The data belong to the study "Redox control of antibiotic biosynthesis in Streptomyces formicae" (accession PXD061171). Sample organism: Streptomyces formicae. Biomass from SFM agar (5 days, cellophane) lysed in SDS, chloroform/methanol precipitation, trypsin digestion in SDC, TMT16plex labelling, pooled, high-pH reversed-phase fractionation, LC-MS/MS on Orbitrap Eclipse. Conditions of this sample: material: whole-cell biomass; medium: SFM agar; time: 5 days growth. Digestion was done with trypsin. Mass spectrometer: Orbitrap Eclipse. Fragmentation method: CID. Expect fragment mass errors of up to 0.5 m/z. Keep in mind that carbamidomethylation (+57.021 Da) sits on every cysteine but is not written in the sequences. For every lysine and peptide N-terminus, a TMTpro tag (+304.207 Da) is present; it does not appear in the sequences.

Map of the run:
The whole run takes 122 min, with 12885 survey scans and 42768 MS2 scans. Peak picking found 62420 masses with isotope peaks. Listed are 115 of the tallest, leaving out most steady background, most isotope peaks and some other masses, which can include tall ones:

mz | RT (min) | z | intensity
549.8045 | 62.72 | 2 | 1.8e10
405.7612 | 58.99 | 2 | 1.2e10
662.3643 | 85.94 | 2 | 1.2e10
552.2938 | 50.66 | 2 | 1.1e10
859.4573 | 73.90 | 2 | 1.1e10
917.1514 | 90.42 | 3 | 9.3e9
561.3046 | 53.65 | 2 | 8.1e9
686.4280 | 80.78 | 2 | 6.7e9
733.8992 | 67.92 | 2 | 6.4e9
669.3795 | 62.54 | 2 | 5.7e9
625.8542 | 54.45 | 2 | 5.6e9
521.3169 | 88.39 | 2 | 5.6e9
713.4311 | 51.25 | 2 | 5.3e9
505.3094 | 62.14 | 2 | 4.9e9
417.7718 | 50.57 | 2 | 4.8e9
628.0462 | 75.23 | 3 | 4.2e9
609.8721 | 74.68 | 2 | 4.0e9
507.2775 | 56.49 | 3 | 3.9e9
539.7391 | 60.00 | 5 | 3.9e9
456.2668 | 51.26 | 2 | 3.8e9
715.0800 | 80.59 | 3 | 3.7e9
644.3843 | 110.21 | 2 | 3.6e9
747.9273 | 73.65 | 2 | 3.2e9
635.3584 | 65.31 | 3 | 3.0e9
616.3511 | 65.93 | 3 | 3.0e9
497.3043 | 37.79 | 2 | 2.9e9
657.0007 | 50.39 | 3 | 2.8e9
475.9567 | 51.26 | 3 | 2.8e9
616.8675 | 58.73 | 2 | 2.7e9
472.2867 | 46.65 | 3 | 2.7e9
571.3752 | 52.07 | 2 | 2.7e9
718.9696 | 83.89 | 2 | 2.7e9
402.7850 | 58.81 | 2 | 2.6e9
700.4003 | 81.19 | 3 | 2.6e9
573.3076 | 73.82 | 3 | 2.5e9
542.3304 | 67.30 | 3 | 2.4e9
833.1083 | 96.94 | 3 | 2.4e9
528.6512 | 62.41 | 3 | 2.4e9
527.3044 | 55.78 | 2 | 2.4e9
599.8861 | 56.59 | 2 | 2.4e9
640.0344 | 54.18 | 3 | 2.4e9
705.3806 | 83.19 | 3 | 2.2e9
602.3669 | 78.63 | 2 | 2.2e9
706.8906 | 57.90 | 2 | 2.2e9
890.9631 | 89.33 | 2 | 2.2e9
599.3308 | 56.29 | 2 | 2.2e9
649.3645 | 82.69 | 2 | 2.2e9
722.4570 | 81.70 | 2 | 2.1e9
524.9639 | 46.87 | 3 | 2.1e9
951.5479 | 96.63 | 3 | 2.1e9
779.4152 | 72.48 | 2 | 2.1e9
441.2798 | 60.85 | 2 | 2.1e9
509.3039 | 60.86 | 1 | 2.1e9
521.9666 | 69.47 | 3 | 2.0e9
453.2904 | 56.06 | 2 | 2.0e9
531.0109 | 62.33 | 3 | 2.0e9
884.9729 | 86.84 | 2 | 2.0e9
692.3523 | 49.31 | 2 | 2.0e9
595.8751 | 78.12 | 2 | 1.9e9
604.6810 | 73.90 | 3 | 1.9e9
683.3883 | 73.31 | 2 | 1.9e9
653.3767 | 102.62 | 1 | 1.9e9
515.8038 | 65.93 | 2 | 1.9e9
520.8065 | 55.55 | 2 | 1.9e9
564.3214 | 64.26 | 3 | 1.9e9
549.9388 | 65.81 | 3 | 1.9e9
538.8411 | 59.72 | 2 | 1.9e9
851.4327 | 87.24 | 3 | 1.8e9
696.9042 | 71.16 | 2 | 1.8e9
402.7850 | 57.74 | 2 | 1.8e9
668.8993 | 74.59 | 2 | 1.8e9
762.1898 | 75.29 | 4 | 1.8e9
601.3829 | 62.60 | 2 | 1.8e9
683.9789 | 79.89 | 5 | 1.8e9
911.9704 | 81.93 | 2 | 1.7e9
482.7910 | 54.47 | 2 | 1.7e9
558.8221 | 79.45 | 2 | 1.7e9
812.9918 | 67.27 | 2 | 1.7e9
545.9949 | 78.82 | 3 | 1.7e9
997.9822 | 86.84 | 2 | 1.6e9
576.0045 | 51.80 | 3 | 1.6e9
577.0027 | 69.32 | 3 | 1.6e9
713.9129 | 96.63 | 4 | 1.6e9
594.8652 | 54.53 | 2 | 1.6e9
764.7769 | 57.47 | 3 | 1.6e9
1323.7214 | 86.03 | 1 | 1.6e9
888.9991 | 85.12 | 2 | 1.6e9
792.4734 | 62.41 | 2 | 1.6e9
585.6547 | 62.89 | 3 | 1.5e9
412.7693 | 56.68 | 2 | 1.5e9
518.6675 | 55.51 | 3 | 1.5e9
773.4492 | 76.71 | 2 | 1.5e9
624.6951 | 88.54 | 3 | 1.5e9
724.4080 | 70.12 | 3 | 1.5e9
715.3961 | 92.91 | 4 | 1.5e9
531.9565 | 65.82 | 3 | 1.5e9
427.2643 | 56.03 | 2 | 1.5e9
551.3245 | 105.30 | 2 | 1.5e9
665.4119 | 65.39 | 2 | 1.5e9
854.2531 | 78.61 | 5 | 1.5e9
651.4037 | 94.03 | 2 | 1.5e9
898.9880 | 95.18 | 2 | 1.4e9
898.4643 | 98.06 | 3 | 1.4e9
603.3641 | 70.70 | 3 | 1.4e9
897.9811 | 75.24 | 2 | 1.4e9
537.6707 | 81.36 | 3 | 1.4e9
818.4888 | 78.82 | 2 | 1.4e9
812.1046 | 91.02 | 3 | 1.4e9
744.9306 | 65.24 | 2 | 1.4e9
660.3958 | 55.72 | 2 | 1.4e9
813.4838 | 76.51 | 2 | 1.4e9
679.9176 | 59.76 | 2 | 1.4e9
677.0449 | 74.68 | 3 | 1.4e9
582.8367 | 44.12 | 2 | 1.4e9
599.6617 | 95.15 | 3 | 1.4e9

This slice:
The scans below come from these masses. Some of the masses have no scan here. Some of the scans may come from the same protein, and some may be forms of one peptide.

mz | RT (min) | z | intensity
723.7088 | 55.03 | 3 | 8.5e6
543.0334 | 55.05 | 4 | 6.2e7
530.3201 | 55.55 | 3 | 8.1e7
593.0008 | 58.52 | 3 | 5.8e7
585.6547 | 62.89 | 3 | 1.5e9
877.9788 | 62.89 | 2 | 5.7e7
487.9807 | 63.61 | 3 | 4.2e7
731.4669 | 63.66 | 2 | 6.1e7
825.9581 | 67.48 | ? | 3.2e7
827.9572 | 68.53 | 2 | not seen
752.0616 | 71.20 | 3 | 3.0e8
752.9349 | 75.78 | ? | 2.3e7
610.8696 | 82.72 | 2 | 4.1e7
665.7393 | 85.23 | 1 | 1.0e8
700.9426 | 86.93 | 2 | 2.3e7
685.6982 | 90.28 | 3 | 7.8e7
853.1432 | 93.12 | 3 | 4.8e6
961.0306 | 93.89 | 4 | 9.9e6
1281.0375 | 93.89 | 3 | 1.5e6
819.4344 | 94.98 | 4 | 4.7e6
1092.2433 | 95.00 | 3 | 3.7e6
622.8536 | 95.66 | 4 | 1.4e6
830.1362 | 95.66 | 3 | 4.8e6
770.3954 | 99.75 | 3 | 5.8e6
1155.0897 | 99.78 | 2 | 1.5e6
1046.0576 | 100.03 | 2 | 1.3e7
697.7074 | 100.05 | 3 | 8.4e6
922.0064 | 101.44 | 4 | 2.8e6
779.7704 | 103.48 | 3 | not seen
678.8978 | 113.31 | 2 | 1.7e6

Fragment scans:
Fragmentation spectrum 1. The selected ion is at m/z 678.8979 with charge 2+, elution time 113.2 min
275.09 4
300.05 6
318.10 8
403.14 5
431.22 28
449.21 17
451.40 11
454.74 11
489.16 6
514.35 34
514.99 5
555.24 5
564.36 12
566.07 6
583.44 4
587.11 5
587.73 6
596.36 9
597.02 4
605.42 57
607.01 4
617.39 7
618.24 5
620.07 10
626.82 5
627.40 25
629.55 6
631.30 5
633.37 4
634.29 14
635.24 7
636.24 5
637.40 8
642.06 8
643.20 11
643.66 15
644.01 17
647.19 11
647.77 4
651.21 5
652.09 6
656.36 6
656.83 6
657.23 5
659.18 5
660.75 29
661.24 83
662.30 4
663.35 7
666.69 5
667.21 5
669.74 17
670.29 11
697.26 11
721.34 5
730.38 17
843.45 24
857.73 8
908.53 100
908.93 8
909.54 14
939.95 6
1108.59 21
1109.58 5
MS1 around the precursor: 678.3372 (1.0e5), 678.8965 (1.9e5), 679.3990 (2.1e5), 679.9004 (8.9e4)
Fragment annotation: nothing assigned
Peptide matches: no reliable match

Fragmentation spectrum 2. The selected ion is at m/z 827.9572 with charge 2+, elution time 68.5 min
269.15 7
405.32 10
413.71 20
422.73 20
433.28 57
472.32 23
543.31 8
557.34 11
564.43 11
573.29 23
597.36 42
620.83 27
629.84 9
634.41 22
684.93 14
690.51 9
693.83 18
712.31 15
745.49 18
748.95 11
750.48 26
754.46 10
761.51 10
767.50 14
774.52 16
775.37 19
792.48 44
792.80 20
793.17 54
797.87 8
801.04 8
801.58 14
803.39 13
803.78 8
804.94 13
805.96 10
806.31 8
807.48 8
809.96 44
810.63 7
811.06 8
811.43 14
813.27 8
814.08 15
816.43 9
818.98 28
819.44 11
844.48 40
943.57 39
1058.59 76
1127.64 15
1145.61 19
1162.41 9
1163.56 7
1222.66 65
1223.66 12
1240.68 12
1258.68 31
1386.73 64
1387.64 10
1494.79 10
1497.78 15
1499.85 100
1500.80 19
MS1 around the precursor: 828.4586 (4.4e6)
Fragment annotation: 269.15 = y2, 405.32 = a1, 433.28 = b1, 597.36 = y5, 712.31 = y6, 745.49 = b4, 811.43 = y7, 816.43 = a5, 818.98 = p-H2O^2, 844.48 = b5, 943.57 = b6, 1058.59 = b7, 1127.64 = b8-H2O, 1145.61 = b8, 1222.66 = y11, 1223.66 = y11 isotope, 1240.68 = b9-H2O, 1258.68 = b9, 1386.73 = b10, 1387.64 = b10 isotope, 1499.85 = b11, 1500.80 = b11 isotope
Peptide matches:
- QPNTVVDSLQIH: confident

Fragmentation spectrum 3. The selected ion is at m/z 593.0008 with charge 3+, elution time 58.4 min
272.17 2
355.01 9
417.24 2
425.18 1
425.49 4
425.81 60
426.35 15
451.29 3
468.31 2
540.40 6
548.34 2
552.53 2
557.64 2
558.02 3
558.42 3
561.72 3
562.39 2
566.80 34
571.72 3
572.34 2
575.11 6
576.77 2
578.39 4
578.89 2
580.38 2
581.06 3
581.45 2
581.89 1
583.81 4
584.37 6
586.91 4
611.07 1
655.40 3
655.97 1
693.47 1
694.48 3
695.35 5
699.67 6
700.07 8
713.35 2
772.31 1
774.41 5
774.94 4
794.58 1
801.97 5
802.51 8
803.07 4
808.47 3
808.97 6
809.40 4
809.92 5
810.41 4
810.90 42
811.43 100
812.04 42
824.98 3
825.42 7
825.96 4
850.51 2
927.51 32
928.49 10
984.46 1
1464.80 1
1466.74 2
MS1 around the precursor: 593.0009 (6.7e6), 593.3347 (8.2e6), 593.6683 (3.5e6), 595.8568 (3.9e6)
Fragment annotation: 425.81 = y4^2, 468.31 = b1, 584.37 = a3, 655.40 = y9^2, 695.35 = b4-H2O, 801.97 = b9^2, 850.51 = y4, 927.51 = b6, 928.49 = b6 isotope, 984.46 = b7
Peptide matches:
- YGSTVDGWKR: leaning

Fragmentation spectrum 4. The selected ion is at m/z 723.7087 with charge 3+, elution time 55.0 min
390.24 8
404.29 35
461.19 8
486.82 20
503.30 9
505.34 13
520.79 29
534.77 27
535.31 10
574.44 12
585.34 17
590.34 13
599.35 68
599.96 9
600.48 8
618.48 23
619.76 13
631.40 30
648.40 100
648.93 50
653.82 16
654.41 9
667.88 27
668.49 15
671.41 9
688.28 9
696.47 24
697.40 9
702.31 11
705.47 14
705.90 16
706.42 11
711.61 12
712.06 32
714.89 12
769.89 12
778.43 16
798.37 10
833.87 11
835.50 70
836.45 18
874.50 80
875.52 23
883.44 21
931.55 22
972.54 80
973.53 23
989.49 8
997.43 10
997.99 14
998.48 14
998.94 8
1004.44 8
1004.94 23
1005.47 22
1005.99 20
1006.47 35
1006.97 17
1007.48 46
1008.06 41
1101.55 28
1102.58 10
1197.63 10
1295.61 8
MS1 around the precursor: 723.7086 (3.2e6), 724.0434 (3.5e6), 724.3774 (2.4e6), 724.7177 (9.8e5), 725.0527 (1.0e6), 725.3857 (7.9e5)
Fragment annotation: 390.24 = y3, 404.29 = b1, 461.19 = b2, 486.82 = y8^2, 503.30 = y4, 534.77 = b8^2, 574.44 = b3, 590.34 = b9-H2O^2, 599.35 = b9^2, 619.76 = y10^2, 631.40 = y5 or b4, 648.40 = y11^2, 667.88 = b10^2, 696.47 = b11^2, 705.90 = y12^2, 769.89 = y13^2 or b12^2, 778.43 = y6, 798.37 = y14^2, 833.87 = b13^2, 835.50 = y7, 836.45 = y7 isotope, 874.50 = b6, 875.52 = b6 isotope, 883.44 = y16^2, 931.55 = b7, 972.54 = y8, 973.53 = y8 isotope, 998.48 = b16^2, 1101.55 = y9, 1102.58 = y9 isotope, 1197.63 = b9, 1295.61 = y11
Peptide matches:
- VGIGQDGHEHGFQLSQR: tentative
- VGIGQDGHEHGFQISQR: tentative
I/L variants: identical fragment masses.

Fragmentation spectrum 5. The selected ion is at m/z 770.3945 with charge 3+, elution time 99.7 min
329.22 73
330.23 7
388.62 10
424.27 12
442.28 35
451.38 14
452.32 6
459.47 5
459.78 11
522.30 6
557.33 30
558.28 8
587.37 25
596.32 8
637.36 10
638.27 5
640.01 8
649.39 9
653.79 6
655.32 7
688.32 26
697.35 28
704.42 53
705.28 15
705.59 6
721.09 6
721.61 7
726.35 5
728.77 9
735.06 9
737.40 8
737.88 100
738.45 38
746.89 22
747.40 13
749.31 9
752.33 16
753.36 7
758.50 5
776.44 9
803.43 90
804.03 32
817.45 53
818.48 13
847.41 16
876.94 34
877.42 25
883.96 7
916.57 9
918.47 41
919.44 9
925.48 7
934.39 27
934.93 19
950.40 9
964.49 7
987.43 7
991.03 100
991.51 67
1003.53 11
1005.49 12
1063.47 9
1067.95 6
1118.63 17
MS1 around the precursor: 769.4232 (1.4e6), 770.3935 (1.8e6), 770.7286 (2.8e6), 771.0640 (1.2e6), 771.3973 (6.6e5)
Fragment annotation: 329.22 = y3, 424.27 = y4-H2O or b6^2, 442.28 = y4, 557.33 = y5, 558.28 = y5 isotope, 587.37 = b9-H2O^2, 596.32 = b9^2, 653.79 = b10^2, 697.35 = b11^2, 704.42 = y6, 737.88 = b12-H2O^2, 746.89 = b12^2, 776.44 = b5, 817.45 = y7, 818.48 = y7 isotope, 847.41 = b6, 876.94 = b14^2, 916.57 = y8, 918.47 = b7, 919.44 = b7 isotope, 925.48 = b15-H2O^2, 934.39 = b15^2, 987.43 = b8-H2O, 991.03 = b16^2, 1003.53 = y9, 1005.49 = b8, 1067.95 = b18^2, 1118.63 = y10
Peptide matches:
- ADDVAAASWDSVIFDLPGR: confident

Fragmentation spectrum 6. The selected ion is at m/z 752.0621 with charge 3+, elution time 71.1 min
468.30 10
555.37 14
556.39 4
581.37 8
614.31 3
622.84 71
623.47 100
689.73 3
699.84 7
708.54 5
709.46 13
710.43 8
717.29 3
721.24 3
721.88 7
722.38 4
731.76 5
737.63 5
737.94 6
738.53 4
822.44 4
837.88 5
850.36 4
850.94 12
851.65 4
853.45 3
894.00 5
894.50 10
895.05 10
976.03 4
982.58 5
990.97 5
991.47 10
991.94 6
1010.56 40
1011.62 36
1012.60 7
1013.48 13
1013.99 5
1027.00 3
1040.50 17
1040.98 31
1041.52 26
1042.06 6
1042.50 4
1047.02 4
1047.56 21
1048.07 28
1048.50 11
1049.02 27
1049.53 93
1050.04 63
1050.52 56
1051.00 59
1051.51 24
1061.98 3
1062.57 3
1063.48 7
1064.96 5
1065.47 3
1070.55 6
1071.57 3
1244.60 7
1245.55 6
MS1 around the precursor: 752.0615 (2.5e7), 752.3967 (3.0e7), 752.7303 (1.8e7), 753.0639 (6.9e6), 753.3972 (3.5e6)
Fragment annotation: 468.30 = b1, 555.37 = y5, 556.39 = y5 isotope, 581.37 = b2, 622.84 = y12^2, 709.46 = b3, 894.00 = y16^2, 991.47 = b15^2, 1010.56 = b5, 1040.98 = b16^2, 1049.53 = b6-H2O, 1244.60 = y12, 1245.55 = y12 isotope
Peptide matches:
- YLQWDGTSCAGRPLAVR: confident

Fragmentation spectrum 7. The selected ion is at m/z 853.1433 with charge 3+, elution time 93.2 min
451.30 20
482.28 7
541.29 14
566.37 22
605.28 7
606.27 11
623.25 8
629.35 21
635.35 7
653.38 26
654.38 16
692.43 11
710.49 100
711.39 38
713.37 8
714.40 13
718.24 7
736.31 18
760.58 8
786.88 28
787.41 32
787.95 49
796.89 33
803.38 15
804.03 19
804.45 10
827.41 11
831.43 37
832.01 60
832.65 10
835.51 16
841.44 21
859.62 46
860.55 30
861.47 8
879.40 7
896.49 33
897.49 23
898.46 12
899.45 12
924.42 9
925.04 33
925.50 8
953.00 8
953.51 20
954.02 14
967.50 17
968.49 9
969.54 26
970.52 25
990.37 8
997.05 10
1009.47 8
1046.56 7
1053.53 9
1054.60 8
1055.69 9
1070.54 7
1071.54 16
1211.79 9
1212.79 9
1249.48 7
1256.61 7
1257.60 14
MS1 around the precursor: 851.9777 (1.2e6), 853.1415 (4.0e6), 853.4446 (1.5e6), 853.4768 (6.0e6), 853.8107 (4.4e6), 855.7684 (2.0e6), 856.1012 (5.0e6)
Fragment annotation: 451.30 = y1, 566.37 = y2, 635.35 = y3-H2O, 653.38 = y3, 692.43 = y4-H2O, 710.49 = y4, 711.39 = y4 isotope, 714.40 = b12^2 or y10-H2O^2, 760.58 = b5, 831.43 = b14^2, 859.62 = b6, 860.55 = b6 isotope, 879.40 = y5-NH3, 896.49 = y5, 897.49 = y5 isotope, 899.45 = y14^2, 953.51 = b16^2, 967.50 = y6, 968.49 = y6 isotope, 1055.69 = b8, 1070.54 = y18^2, 1211.79 = b10
Peptide matches:
- IALGTVPVGVESYAWGSDK: confident

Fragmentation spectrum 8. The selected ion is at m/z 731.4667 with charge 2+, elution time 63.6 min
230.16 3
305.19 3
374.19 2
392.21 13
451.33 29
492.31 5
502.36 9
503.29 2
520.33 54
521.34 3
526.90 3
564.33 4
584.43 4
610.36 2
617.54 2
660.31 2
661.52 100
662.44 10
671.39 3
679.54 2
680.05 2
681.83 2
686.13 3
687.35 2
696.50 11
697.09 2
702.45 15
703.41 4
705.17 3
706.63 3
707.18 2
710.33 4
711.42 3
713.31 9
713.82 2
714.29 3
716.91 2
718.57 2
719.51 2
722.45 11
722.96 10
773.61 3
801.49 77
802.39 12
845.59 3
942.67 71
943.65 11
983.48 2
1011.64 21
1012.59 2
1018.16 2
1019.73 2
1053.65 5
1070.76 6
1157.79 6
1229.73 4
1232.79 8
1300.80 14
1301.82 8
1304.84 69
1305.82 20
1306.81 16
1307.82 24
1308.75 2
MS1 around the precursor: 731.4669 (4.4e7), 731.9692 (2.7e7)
Fragment annotation: 392.21 = b1, 451.33 = y1, 492.31 = a2, 502.36 = b2-H2O, 520.33 = b2, 521.34 = b2 isotope, 564.33 = y2, 661.52 = y3, 662.44 = y3 isotope, 702.45 = a4, 722.45 = p-H2O^2, 801.49 = b5, 802.39 = b5 isotope, 845.59 = y5, 942.67 = y6, 943.65 = y6 isotope, 1011.64 = b7, 1012.59 = b7 isotope, 1053.65 = y7-NH3, 1070.76 = y7
Peptide matches:
- SQPLAPIK: confident

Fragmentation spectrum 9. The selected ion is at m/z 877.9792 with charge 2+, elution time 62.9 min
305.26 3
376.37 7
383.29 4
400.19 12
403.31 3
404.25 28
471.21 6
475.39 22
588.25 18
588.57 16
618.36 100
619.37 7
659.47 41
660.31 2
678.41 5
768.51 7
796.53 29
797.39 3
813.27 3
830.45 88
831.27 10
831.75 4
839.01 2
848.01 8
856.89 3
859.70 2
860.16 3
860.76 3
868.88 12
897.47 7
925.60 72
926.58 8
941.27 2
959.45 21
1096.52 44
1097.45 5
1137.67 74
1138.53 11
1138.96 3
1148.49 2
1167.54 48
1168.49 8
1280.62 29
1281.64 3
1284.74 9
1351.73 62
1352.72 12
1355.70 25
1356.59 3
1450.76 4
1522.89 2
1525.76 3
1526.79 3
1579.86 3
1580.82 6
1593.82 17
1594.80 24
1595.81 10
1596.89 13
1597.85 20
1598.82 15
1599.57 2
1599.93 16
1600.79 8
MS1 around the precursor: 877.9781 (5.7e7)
Fragment annotation: 376.37 = a1, 383.29 = y4-NH3, 400.19 = y4, 404.25 = b1, 471.21 = y5, 475.39 = b2, 588.25 = b3, 618.36 = y6, 619.37 = y6 isotope, 659.47 = b4, 660.31 = b4 isotope, 678.41 = b10^2, 768.51 = a5, 796.53 = b5, 797.39 = b5 isotope, 830.45 = y8, 831.27 = y8 isotope, 868.88 = p-H2O^2, 897.47 = a6, 925.60 = b6, 926.58 = b6 isotope, 959.45 = y9, 1096.52 = y10, 1097.45 = y10 isotope, 1137.67 = b8, 1138.53 = b8 isotope, 1167.54 = y11, 1168.49 = y11 isotope, 1280.62 = y12, 1281.64 = y12 isotope, 1284.74 = b9, 1351.73 = y13, 1352.72 = y13 isotope, 1355.70 = b10, 1356.59 = b10 isotope, 1580.82 = b13
Peptide matches:
- VALAHEPDFAPGAR: confident

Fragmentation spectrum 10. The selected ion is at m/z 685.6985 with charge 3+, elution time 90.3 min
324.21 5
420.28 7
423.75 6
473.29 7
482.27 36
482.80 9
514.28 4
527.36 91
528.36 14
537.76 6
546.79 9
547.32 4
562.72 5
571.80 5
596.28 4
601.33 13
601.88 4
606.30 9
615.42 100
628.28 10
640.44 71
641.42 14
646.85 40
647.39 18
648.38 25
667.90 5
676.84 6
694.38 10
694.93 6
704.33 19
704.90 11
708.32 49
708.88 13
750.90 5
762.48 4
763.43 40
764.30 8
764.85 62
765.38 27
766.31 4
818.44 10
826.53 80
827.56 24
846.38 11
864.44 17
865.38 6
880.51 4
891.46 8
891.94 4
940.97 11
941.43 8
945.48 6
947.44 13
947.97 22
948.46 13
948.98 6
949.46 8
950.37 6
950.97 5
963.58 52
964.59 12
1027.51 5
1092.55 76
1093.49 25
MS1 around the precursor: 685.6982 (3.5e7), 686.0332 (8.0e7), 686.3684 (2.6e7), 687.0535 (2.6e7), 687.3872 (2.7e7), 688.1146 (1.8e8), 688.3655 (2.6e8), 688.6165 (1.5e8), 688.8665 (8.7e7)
Fragment annotation: 420.28 = b1, 482.27 = y8^2, 527.36 = y5, 528.36 = y5 isotope, 546.79 = y9^2 or b7^2, 596.28 = y10^2, 606.30 = b8-H2O^2, 615.42 = b8^2, 640.44 = y6, 641.42 = y6 isotope, 646.85 = y11^2, 648.38 = b3, 704.33 = y12^2, 708.32 = b9^2, 763.43 = b4, 764.30 = b4 isotope, 764.85 = b10^2, 818.44 = y14^2, 826.53 = y7, 827.56 = y7 isotope, 846.38 = b5-H2O, 864.44 = b5, 865.38 = b5 isotope, 891.46 = b13^2, 940.97 = b14^2, 945.48 = b6-H2O, 963.58 = y8, 964.59 = y8 isotope, 1092.55 = b7 or y9
Peptide matches:
- DLDDTVEHWLPGVVR: confident

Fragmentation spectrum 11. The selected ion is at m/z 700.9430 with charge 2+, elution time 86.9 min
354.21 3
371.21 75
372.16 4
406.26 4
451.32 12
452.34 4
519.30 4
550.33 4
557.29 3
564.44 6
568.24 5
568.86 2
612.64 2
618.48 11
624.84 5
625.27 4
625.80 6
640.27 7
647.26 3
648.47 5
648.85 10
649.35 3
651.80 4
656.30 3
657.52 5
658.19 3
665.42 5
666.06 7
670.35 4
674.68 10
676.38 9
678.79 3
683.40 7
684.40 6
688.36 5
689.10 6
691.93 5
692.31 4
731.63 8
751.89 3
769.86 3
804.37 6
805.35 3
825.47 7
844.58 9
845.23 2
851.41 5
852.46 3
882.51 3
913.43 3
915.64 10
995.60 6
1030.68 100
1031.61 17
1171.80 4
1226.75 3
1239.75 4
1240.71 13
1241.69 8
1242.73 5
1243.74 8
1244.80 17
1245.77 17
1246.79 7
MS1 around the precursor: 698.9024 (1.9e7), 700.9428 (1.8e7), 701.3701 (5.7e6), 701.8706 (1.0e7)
Fragment annotation: 354.21 = y3-NH3, 371.21 = y3, 372.16 = y3 isotope, 406.26 = b1, 519.30 = b2, 557.29 = y5, 618.48 = b3, 670.35 = y6, 731.63 = b4, 844.58 = b5, 882.51 = y8, 915.64 = b6, 995.60 = y9, 1030.68 = b7, 1031.61 = b7 isotope, 1226.75 = b9
Peptide matches:
- TLVLLADPVR: confident

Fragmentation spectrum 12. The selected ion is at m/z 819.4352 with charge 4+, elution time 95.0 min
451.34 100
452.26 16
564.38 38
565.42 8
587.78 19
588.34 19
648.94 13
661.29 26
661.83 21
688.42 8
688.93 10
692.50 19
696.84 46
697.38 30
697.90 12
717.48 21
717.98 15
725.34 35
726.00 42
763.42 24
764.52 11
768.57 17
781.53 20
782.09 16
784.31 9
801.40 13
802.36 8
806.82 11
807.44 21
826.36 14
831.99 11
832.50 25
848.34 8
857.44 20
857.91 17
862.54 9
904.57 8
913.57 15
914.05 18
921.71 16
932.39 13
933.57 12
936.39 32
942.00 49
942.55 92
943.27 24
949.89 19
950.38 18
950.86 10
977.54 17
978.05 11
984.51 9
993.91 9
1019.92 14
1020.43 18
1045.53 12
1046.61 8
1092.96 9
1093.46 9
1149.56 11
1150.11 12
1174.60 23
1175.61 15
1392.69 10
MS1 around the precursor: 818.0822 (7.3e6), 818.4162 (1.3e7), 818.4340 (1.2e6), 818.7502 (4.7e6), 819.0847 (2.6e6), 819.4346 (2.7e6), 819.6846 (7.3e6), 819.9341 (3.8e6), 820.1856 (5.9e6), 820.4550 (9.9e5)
Fragment annotation: 451.34 = y1, 452.26 = y1 isotope, 564.38 = y2, 565.42 = y2 isotope, 688.42 = b3, 688.93 = y11^2, 692.50 = y3, 696.84 = b9^2, 717.48 = y12^2, 725.34 = b10^2, 763.42 = y4, 764.52 = y4 isotope, 781.53 = y13^2, 831.99 = y14^2, 857.44 = b12^2, 913.57 = y15^2, 921.71 = b13^2, 932.39 = b5, 942.00 = y16^2, 949.89 = b14^2, 977.54 = y17^2 or y6, 984.51 = b15-H2O^2, 1045.53 = b6, 1046.61 = b6 isotope, 1092.96 = b18^2, 1149.56 = b19^2, 1174.60 = b7, 1175.61 = b7 isotope, 1392.69 = b9
Peptide matches:
- YGYDEIEFAGYTQGSAGAITLAQLK: confident

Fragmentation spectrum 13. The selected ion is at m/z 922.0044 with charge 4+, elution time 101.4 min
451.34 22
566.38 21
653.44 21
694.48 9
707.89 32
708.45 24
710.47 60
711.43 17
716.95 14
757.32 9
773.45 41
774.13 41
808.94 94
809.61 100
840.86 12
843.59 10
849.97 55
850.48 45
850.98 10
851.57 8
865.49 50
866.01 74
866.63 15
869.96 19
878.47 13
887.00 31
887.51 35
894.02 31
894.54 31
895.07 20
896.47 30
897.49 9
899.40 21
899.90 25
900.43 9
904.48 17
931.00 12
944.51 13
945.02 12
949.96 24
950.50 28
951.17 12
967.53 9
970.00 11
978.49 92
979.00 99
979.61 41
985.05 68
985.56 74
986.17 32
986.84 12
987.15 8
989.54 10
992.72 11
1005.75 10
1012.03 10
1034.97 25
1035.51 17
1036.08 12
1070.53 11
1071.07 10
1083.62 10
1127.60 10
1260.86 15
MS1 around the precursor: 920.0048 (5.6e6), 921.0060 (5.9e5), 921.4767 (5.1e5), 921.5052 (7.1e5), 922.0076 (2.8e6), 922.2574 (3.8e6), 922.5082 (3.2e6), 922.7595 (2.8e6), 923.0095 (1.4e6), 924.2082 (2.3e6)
Relative to scan 7, the neutral mass is about 1127.58 Da heavier. Recurring here: that scan's y1, y2, y3, y4, y5, y6 and y18^2.
Fragment annotation: 451.34 = y1, 566.38 = y2, 653.44 = y3, 710.47 = y4, 711.43 = y4 isotope, 849.97 = y13^2, 865.49 = b15^2, 878.47 = y5-H2O, 894.02 = b16^2, 896.47 = y5, 897.49 = y5 isotope, 944.51 = b17^2, 949.96 = y15^2, 967.53 = y6, 979.00 = y16^2, 985.05 = b18-H2O^2, 1034.97 = y17^2, 1070.53 = y18^2, 1127.60 = y19^2, 1260.86 = b10
Peptide matches:
- IVTLGQGSAETAIALGTVPVGVESYAWGSDK: fairly confident

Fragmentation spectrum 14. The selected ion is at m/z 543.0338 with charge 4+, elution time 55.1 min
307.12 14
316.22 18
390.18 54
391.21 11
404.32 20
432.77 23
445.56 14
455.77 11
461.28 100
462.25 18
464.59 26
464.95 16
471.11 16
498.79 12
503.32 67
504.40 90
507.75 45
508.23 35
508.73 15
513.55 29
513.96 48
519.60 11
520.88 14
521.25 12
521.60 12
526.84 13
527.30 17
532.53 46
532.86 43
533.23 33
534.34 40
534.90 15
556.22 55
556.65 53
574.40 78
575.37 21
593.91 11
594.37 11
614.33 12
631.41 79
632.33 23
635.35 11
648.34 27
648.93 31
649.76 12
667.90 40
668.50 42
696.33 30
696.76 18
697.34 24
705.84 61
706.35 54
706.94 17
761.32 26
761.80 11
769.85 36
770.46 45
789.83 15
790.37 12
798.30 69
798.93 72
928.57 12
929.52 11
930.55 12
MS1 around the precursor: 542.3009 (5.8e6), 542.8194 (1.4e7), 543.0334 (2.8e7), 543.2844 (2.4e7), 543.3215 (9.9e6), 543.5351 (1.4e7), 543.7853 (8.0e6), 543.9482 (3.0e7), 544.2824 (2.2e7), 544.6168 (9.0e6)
Fragment annotation: 316.22 = y5^2 or b4^2, 390.18 = y3, 391.21 = y3 isotope, 404.32 = b1, 461.28 = b2, 462.25 = b2 isotope, 503.32 = y4, 513.96 = y13^3 or b12^3, 532.86 = y14^3, 534.90 = b8^2, 574.40 = b3, 575.37 = b3 isotope, 614.33 = y5-NH3, 631.41 = b4 or y5, 648.34 = y11^2, 667.90 = b10^2, 696.33 = b11^2, 705.84 = y12^2, 769.85 = y13^2 or b12^2, 798.30 = y14^2
Peptide matches:
- VGIGQDGHEHGFQLSQR: tentative
- VGIGQDGHEHGFQISQR: tentative
I/L variants: identical fragment masses.

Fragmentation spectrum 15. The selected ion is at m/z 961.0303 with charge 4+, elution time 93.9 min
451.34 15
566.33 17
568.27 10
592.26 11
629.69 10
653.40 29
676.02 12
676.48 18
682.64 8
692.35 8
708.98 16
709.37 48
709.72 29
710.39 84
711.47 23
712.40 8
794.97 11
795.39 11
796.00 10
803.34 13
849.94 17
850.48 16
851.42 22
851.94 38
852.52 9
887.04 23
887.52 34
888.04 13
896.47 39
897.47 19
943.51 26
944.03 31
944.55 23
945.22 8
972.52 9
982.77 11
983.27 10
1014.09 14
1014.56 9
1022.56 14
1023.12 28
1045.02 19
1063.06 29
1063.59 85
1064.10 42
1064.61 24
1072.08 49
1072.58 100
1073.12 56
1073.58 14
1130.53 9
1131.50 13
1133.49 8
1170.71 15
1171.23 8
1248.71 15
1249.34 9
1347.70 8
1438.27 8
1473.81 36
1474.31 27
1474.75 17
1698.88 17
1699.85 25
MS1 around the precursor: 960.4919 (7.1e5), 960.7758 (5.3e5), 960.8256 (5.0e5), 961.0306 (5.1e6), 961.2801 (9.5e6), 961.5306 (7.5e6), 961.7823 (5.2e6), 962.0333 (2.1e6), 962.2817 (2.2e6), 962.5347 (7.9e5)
Relative to scan 13, the neutral mass is about 156.10 Da heavier. Shared peaks include scan 13's y1, y2, y3, y4, y5 and y13^2. Shifted by that mass, divided by the ion's charge: that scan's b15^2 to 944.03 (b16^2 here), b16^2 to 972.52 (b17^2 here), b17^2 to 1022.56 (b18^2 here).
Fragment annotation: 451.34 = y1, 566.33 = y2, 653.40 = y3, 692.35 = y4-H2O, 709.37 = b11^2, 710.39 = y4, 711.47 = y4 isotope, 794.97 = b13^2, 849.94 = y13^2, 851.94 = b14^2, 887.04 = b15^2, 887.52 = b5, 896.47 = y5, 897.47 = y5 isotope, 944.03 = b16^2, 972.52 = b17^2, 1022.56 = b18^2, 1072.08 = b19^2, 1130.53 = y7, 1248.71 = b23^2, 1438.27 = b26^2, 1473.81 = b27^2, 1698.88 = y13
Peptide matches:
- RIVTLGQGSAETAIALGTVPVGVESYAWGSDK: confident

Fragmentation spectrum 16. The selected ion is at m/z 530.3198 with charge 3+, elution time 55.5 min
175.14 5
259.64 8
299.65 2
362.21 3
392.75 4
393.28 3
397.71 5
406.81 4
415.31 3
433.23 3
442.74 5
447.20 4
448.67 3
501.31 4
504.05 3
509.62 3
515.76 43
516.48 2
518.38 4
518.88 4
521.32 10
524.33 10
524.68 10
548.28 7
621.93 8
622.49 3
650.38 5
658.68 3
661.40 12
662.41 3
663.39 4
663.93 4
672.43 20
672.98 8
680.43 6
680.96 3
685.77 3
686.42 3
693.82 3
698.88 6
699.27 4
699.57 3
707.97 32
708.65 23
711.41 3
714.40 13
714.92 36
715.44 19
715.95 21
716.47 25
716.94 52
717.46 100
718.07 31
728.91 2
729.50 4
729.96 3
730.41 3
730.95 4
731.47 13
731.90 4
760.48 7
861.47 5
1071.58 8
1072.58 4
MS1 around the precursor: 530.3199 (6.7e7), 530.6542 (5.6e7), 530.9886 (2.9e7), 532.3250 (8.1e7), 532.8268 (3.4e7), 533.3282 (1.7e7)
Fragment annotation: 175.14 = y1, 259.64 = b2^2, 362.21 = b1, 501.31 = b2-NH3, 518.38 = b2, 521.32 = b7^2, 524.68 = p-H2O^3, 548.28 = y5, 621.93 = b9^2, 661.40 = y6, 662.41 = y6 isotope, 672.43 = b10^2, 707.97 = b11^2, 760.48 = y7, 861.47 = y8, 1071.58 = y10, 1072.58 = y10 isotope
Peptide matches:
- GRPLTVLSNTAR: confident

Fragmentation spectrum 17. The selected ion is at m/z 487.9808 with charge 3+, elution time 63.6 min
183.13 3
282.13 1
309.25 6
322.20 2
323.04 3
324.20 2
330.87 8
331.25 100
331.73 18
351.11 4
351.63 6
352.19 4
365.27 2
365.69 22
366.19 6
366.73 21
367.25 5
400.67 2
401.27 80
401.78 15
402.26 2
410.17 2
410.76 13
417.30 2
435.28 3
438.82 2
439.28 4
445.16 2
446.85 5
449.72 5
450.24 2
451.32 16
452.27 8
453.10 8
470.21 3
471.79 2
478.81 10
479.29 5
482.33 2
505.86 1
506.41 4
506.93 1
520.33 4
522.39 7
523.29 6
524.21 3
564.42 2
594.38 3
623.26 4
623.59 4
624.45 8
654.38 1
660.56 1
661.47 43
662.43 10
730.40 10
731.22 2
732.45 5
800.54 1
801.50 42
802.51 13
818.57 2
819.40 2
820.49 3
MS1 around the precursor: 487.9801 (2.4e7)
Same neutral mass as scan 8, at another charge and at about the same time. The peaks in common include scan 8's b2, b5, y1, y2 and y3.
Fragment annotation: 331.25 = y3^2, 365.69 = b4^2, 401.27 = b5^2, 449.72 = b6^2, 451.32 = y1, 506.41 = b7^2, 520.33 = b2, 564.42 = y2, 661.47 = y3, 662.43 = y3 isotope, 730.40 = b4, 731.22 = b4 isotope, 732.45 = y4, 801.50 = b5, 802.51 = b5 isotope
Peptide matches:
- SQPLAPIK: confident

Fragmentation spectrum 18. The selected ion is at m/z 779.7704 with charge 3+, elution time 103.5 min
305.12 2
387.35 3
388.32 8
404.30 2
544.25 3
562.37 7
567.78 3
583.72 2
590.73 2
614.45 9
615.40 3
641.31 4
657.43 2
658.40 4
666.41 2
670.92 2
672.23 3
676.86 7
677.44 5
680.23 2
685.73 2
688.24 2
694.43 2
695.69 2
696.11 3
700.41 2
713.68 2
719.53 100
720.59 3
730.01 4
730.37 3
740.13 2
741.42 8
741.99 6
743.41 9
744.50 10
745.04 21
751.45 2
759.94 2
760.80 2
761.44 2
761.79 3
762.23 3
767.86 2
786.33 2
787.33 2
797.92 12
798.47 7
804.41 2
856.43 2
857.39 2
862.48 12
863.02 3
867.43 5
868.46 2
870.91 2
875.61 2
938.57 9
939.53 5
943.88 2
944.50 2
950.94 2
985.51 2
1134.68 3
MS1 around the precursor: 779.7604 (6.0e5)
Fragment annotation: 614.45 = y2, 615.40 = y2 isotope, 676.86 = b11^2, 719.53 = b15^3, 741.42 = b12^2, 743.41 = y3, 797.92 = b13^2, 862.48 = b14^2, 867.43 = b6, 868.46 = b6 isotope, 938.57 = b7, 939.53 = b7 isotope, 985.51 = y5, 1134.68 = b9
Peptide matches:
- VSTAGFAPVFAELEKY: fairly confident

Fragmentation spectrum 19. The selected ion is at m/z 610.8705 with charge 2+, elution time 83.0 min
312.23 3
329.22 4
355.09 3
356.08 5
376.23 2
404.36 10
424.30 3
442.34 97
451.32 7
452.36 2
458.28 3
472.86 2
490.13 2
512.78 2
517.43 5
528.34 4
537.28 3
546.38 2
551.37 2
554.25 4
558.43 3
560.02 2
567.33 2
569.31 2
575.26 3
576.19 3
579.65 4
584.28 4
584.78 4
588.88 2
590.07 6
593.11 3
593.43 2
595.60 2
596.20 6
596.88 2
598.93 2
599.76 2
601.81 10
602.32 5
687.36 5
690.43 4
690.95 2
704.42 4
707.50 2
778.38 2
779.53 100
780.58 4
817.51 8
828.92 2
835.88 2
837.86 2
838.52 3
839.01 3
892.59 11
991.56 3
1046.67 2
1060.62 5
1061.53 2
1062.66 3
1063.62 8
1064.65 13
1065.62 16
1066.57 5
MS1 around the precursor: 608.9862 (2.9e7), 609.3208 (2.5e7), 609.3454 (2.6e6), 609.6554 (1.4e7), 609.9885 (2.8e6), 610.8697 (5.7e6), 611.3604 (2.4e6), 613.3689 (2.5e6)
Relative to scan 5, this peptide measures about 1088.44 Da lighter. Recurring here: that scan's y3, y4, y6 and y7.
Fragment annotation: 312.23 = y3-NH3, 329.22 = y3, 404.36 = b1, 424.30 = y4-H2O, 442.34 = y4, 517.43 = b2, 601.81 = p-H2O^2, 687.36 = y6-NH3, 704.42 = y6, 779.53 = b4, 780.58 = b4 isotope, 817.51 = y7, 892.59 = b5, 1046.67 = b7
Peptide matches:
- VIFDLPGR: fairly confident

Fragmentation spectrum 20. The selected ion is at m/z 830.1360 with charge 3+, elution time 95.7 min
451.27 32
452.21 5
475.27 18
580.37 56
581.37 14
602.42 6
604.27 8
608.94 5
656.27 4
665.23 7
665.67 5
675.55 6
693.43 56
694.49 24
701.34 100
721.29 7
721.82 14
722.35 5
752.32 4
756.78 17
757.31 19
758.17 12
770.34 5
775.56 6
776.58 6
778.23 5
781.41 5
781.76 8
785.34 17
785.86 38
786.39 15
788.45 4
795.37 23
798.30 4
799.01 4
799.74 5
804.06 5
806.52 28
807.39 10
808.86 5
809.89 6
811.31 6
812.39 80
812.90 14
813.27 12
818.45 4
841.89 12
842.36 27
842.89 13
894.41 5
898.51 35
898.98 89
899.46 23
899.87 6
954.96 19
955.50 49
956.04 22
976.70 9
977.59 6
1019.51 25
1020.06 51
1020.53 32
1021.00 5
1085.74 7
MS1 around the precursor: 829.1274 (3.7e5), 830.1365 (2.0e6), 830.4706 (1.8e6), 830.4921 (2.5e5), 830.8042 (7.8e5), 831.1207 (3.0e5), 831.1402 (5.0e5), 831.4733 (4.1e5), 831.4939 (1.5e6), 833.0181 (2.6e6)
Fragment annotation: 451.27 = y1, 452.21 = y1 isotope, 580.37 = y2, 581.37 = y2 isotope, 693.43 = y3, 694.49 = y3 isotope, 721.82 = b10^2, 757.31 = b11^2, 785.86 = b12^2, 806.52 = y4, 807.39 = y4 isotope, 842.36 = b13^2, 894.41 = b5, 898.51 = b14^2, 955.50 = b15^2, 976.70 = y6, 977.59 = y6 isotope, 1019.51 = b16^2
Peptide matches:
- HSYSN(deam)TGYILAGLIIEK: fairly confident

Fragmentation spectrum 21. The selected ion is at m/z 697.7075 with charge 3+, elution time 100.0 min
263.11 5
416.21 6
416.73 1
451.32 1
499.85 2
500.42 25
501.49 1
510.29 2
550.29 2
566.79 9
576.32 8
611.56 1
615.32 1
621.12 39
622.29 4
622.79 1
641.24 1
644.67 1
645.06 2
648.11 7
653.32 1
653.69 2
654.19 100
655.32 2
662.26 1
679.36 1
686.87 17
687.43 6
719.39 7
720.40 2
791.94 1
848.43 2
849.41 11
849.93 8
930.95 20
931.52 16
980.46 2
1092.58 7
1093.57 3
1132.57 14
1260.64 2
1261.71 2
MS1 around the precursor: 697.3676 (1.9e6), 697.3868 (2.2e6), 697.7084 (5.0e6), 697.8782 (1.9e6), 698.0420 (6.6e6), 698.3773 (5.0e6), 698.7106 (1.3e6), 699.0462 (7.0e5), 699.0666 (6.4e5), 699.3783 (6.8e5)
Fragment annotation: 416.21 = b5^2, 500.42 = b7^2, 654.19 = b15^3, 686.87 = b10^2, 719.39 = y6, 720.40 = y6 isotope, 849.41 = b13^2, 930.95 = b14^2, 980.46 = b15^2, 1092.58 = y9, 1093.57 = y9 isotope, 1260.64 = y11, 1261.71 = y11 isotope
Peptide matches:
- RPDGTPAPFEPLDYVL: confident

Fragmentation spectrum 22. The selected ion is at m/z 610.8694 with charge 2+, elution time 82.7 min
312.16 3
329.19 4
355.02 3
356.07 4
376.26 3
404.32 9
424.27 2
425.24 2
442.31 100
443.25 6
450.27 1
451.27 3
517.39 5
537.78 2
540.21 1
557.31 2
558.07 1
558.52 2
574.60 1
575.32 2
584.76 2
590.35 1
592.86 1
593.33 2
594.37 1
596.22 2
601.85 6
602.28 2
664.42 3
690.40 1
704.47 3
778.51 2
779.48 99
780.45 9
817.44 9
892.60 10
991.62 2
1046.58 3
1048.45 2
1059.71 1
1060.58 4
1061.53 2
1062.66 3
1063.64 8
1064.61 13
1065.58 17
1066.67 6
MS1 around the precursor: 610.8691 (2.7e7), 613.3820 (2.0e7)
Same precursor as scan 19 and at about the same time. Shared peaks include that scan's b2, b4, b5, b7, y3, y4, y6 and y7.
Fragment annotation: 312.16 = y3-NH3, 329.19 = y3, 376.26 = a1, 404.32 = b1, 442.31 = y4, 443.25 = y4 isotope, 517.39 = b2, 601.85 = p-H2O^2, 664.42 = b3, 704.47 = y6, 779.48 = b4, 780.45 = b4 isotope, 817.44 = y7, 892.60 = b5, 1046.58 = b7
Peptide matches:
- VIFDLPGR: confident

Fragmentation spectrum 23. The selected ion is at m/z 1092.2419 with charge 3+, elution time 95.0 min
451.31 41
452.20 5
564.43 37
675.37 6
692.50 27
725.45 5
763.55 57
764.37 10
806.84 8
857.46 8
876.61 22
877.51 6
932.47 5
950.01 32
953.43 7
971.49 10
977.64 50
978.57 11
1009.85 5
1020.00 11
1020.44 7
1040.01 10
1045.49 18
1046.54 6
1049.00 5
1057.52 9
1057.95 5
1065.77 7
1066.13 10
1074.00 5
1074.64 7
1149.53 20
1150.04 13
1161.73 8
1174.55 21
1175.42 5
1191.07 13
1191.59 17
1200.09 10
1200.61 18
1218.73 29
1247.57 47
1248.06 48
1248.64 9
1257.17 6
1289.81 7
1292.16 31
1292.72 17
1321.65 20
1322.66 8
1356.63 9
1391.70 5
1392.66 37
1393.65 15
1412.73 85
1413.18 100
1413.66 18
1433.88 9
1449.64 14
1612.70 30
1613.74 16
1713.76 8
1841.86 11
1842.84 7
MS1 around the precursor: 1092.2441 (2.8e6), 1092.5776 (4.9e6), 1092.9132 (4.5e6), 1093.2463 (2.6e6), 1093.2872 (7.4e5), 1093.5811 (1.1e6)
Same neutral mass as scan 12, in a different charge state and at about the same time. Shared peaks include that scan's b10^2, b12^2, b14^2, b19^2, y1, y2, y3 and y4.
Fragment annotation: 451.31 = y1, 452.20 = y1 isotope, 564.43 = y2, 675.37 = y3-NH3, 692.50 = y3, 725.45 = b10^2, 763.55 = y4, 764.37 = y4 isotope, 806.84 = b11^2, 857.46 = b12^2, 876.61 = y5, 877.51 = y5 isotope, 932.47 = b5, 950.01 = b14^2, 977.64 = y6, 978.57 = y6 isotope, 1020.00 = b16-H2O^2, 1045.49 = b6, 1046.54 = b6 isotope, 1057.52 = b17^2, 1149.53 = b19^2, 1161.73 = y8, 1174.55 = b7, 1175.42 = b7 isotope, 1191.07 = b20-H2O^2, 1200.09 = b20^2, 1218.73 = y9, 1247.57 = b21-H2O^2, 1289.81 = y10, 1292.16 = b22^2, 1321.65 = b8, 1322.66 = b8 isotope, 1356.63 = b23^2, 1392.66 = b9, 1393.65 = b9 isotope, 1413.18 = b24^2, 1433.88 = y12, 1449.64 = b10, 1612.70 = b11, 1613.74 = b11 isotope, 1713.76 = b12, 1841.86 = b13, 1842.84 = b13 isotope
Peptide matches:
- YGYDEIEFAGYTQGSAGAITLAQLK: confident

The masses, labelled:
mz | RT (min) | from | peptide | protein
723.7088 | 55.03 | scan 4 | VGIGQDGHEHGFQLSQR (I or L uncertain) | Pup ligase PafA-like protein (A0A291Q4P5)
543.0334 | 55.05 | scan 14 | VGIGQDGHEHGFQLSQR (I or L uncertain) | Pup ligase PafA-like protein (A0A291Q4P5)
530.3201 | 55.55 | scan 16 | GRPLTVLSNTAR | Polysaccharide lyase, family 8 (A0A291QIH0)
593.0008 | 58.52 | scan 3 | YGSTVDGWKR (uncertain) | Xylose isomerase-like TIM barrel domain-containing protein (A0A291QK58), if the peptide is right
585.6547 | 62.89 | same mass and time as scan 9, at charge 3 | VALAHEPDFAPGAR | D-alanyl-D-alanine carboxypeptidase (A0A291Q7J8)
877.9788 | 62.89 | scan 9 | VALAHEPDFAPGAR | D-alanyl-D-alanine carboxypeptidase (A0A291Q7J8)
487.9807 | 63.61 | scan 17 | SQPLAPIK | Uncharacterized protein (A0A291Q7X6)
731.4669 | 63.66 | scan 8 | SQPLAPIK | Uncharacterized protein (A0A291Q7X6)
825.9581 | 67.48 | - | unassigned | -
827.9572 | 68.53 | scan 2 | QPNTVVDSLQIH | Uncharacterized protein (A0A291Q7X6)
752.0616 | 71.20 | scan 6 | YLQWDGTSCAGRPLAVR | Uncharacterized protein (A0A291Q7X6)
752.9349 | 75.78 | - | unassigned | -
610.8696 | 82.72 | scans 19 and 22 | VIFDLPGR | Pup ligase PafA-like protein (A0A291Q4P5)
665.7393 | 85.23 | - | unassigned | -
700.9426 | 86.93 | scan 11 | TLVLLADPVR | Polysaccharide lyase, family 8 (A0A291QIH0)
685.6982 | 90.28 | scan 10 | DLDDTVEHWLPGVVR | D-alanyl-D-alanine carboxypeptidase (A0A291Q7J8)
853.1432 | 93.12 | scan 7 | IALGTVPVGVESYAWGSDK | Putative ABC transporter, periplasmic iron-siderophore binding protein (A0A291QLW3)
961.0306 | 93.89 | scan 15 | RIVTLGQGSAETAIALGTVPVGVESYAWGSDK | Putative ABC transporter, periplasmic iron-siderophore binding protein (A0A291QLW3)
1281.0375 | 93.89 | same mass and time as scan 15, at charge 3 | RIVTLGQGSAETAIALGTVPVGVESYAWGSDK | Putative ABC transporter, periplasmic iron-siderophore binding protein (A0A291QLW3)
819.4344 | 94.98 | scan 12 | YGYDEIEFAGYTQGSAGAITLAQLK | Xylose isomerase-like TIM barrel domain-containing protein (A0A291QK58)
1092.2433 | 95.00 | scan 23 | YGYDEIEFAGYTQGSAGAITLAQLK | Xylose isomerase-like TIM barrel domain-containing protein (A0A291QK58)
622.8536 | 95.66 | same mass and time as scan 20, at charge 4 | HSYSN(deam)TGYILAGLIIEK | D-alanyl-D-alanine carboxypeptidase (A0A291Q7J8)
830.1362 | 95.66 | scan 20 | HSYSN(deam)TGYILAGLIIEK | D-alanyl-D-alanine carboxypeptidase (A0A291Q7J8)
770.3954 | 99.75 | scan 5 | ADDVAAASWDSVIFDLPGR | Pup ligase PafA-like protein (A0A291Q4P5)
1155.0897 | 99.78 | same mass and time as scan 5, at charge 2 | ADDVAAASWDSVIFDLPGR | Pup ligase PafA-like protein (A0A291Q4P5)
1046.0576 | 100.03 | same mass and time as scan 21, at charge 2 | RPDGTPAPFEPLDYVL | Xylose isomerase-like TIM barrel domain-containing protein (A0A291QK58)
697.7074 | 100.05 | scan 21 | RPDGTPAPFEPLDYVL | Xylose isomerase-like TIM barrel domain-containing protein (A0A291QK58)
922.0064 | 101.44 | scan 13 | IVTLGQGSAETAIALGTVPVGVESYAWGSDK | Putative ABC transporter, periplasmic iron-siderophore binding protein (A0A291QLW3)
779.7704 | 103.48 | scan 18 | VSTAGFAPVFAELEKY | Xylose isomerase-like TIM barrel domain-containing protein (A0A291QK58)
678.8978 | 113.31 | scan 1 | unassigned | -

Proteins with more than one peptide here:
- Scans 2, 6, 8 and 17: 3 peptides of Uncharacterized protein (KY5_2579, A0A291Q7X6). These scans cover residues 2-26 and 38-49 of its 103 residues.
- Scans 4, 5, 14, 19 and 22: 3 peptides of Pup ligase PafA-like protein (KY5_1449c, A0A291Q4P5). These scans cover residues 190-206 and 446-464 of its 503 residues.
- Scans 7, 13 and 15: 3 peptides of Putative ABC transporter, periplasmic iron-siderophore binding protein (KY5_7488c, A0A291QLW3). These scans cover residues 67-98 of its 348 residues.
- Scans 9, 10 and 20: 3 peptides of D-alanyl-D-alanine carboxypeptidase (KY5_2683c, A0A291Q7J8). These scans cover residues 110-124 and 179-209 of its 396 residues.
- Scans 11 and 16: 2 peptides of Polysaccharide lyase, family 8 (KY5_6364, A0A291QIH0). These scans cover residues 167-176 and 730-741 of its 848 residues.
- Scans 12, 18, 21 and 23: 3 peptides of Xylose isomerase-like TIM barrel domain-containing protein (KY5_6940, A0A291QK58). These scans cover residues 77-116 and 252-267 of its 354 residues. Scan 3 may belong here too.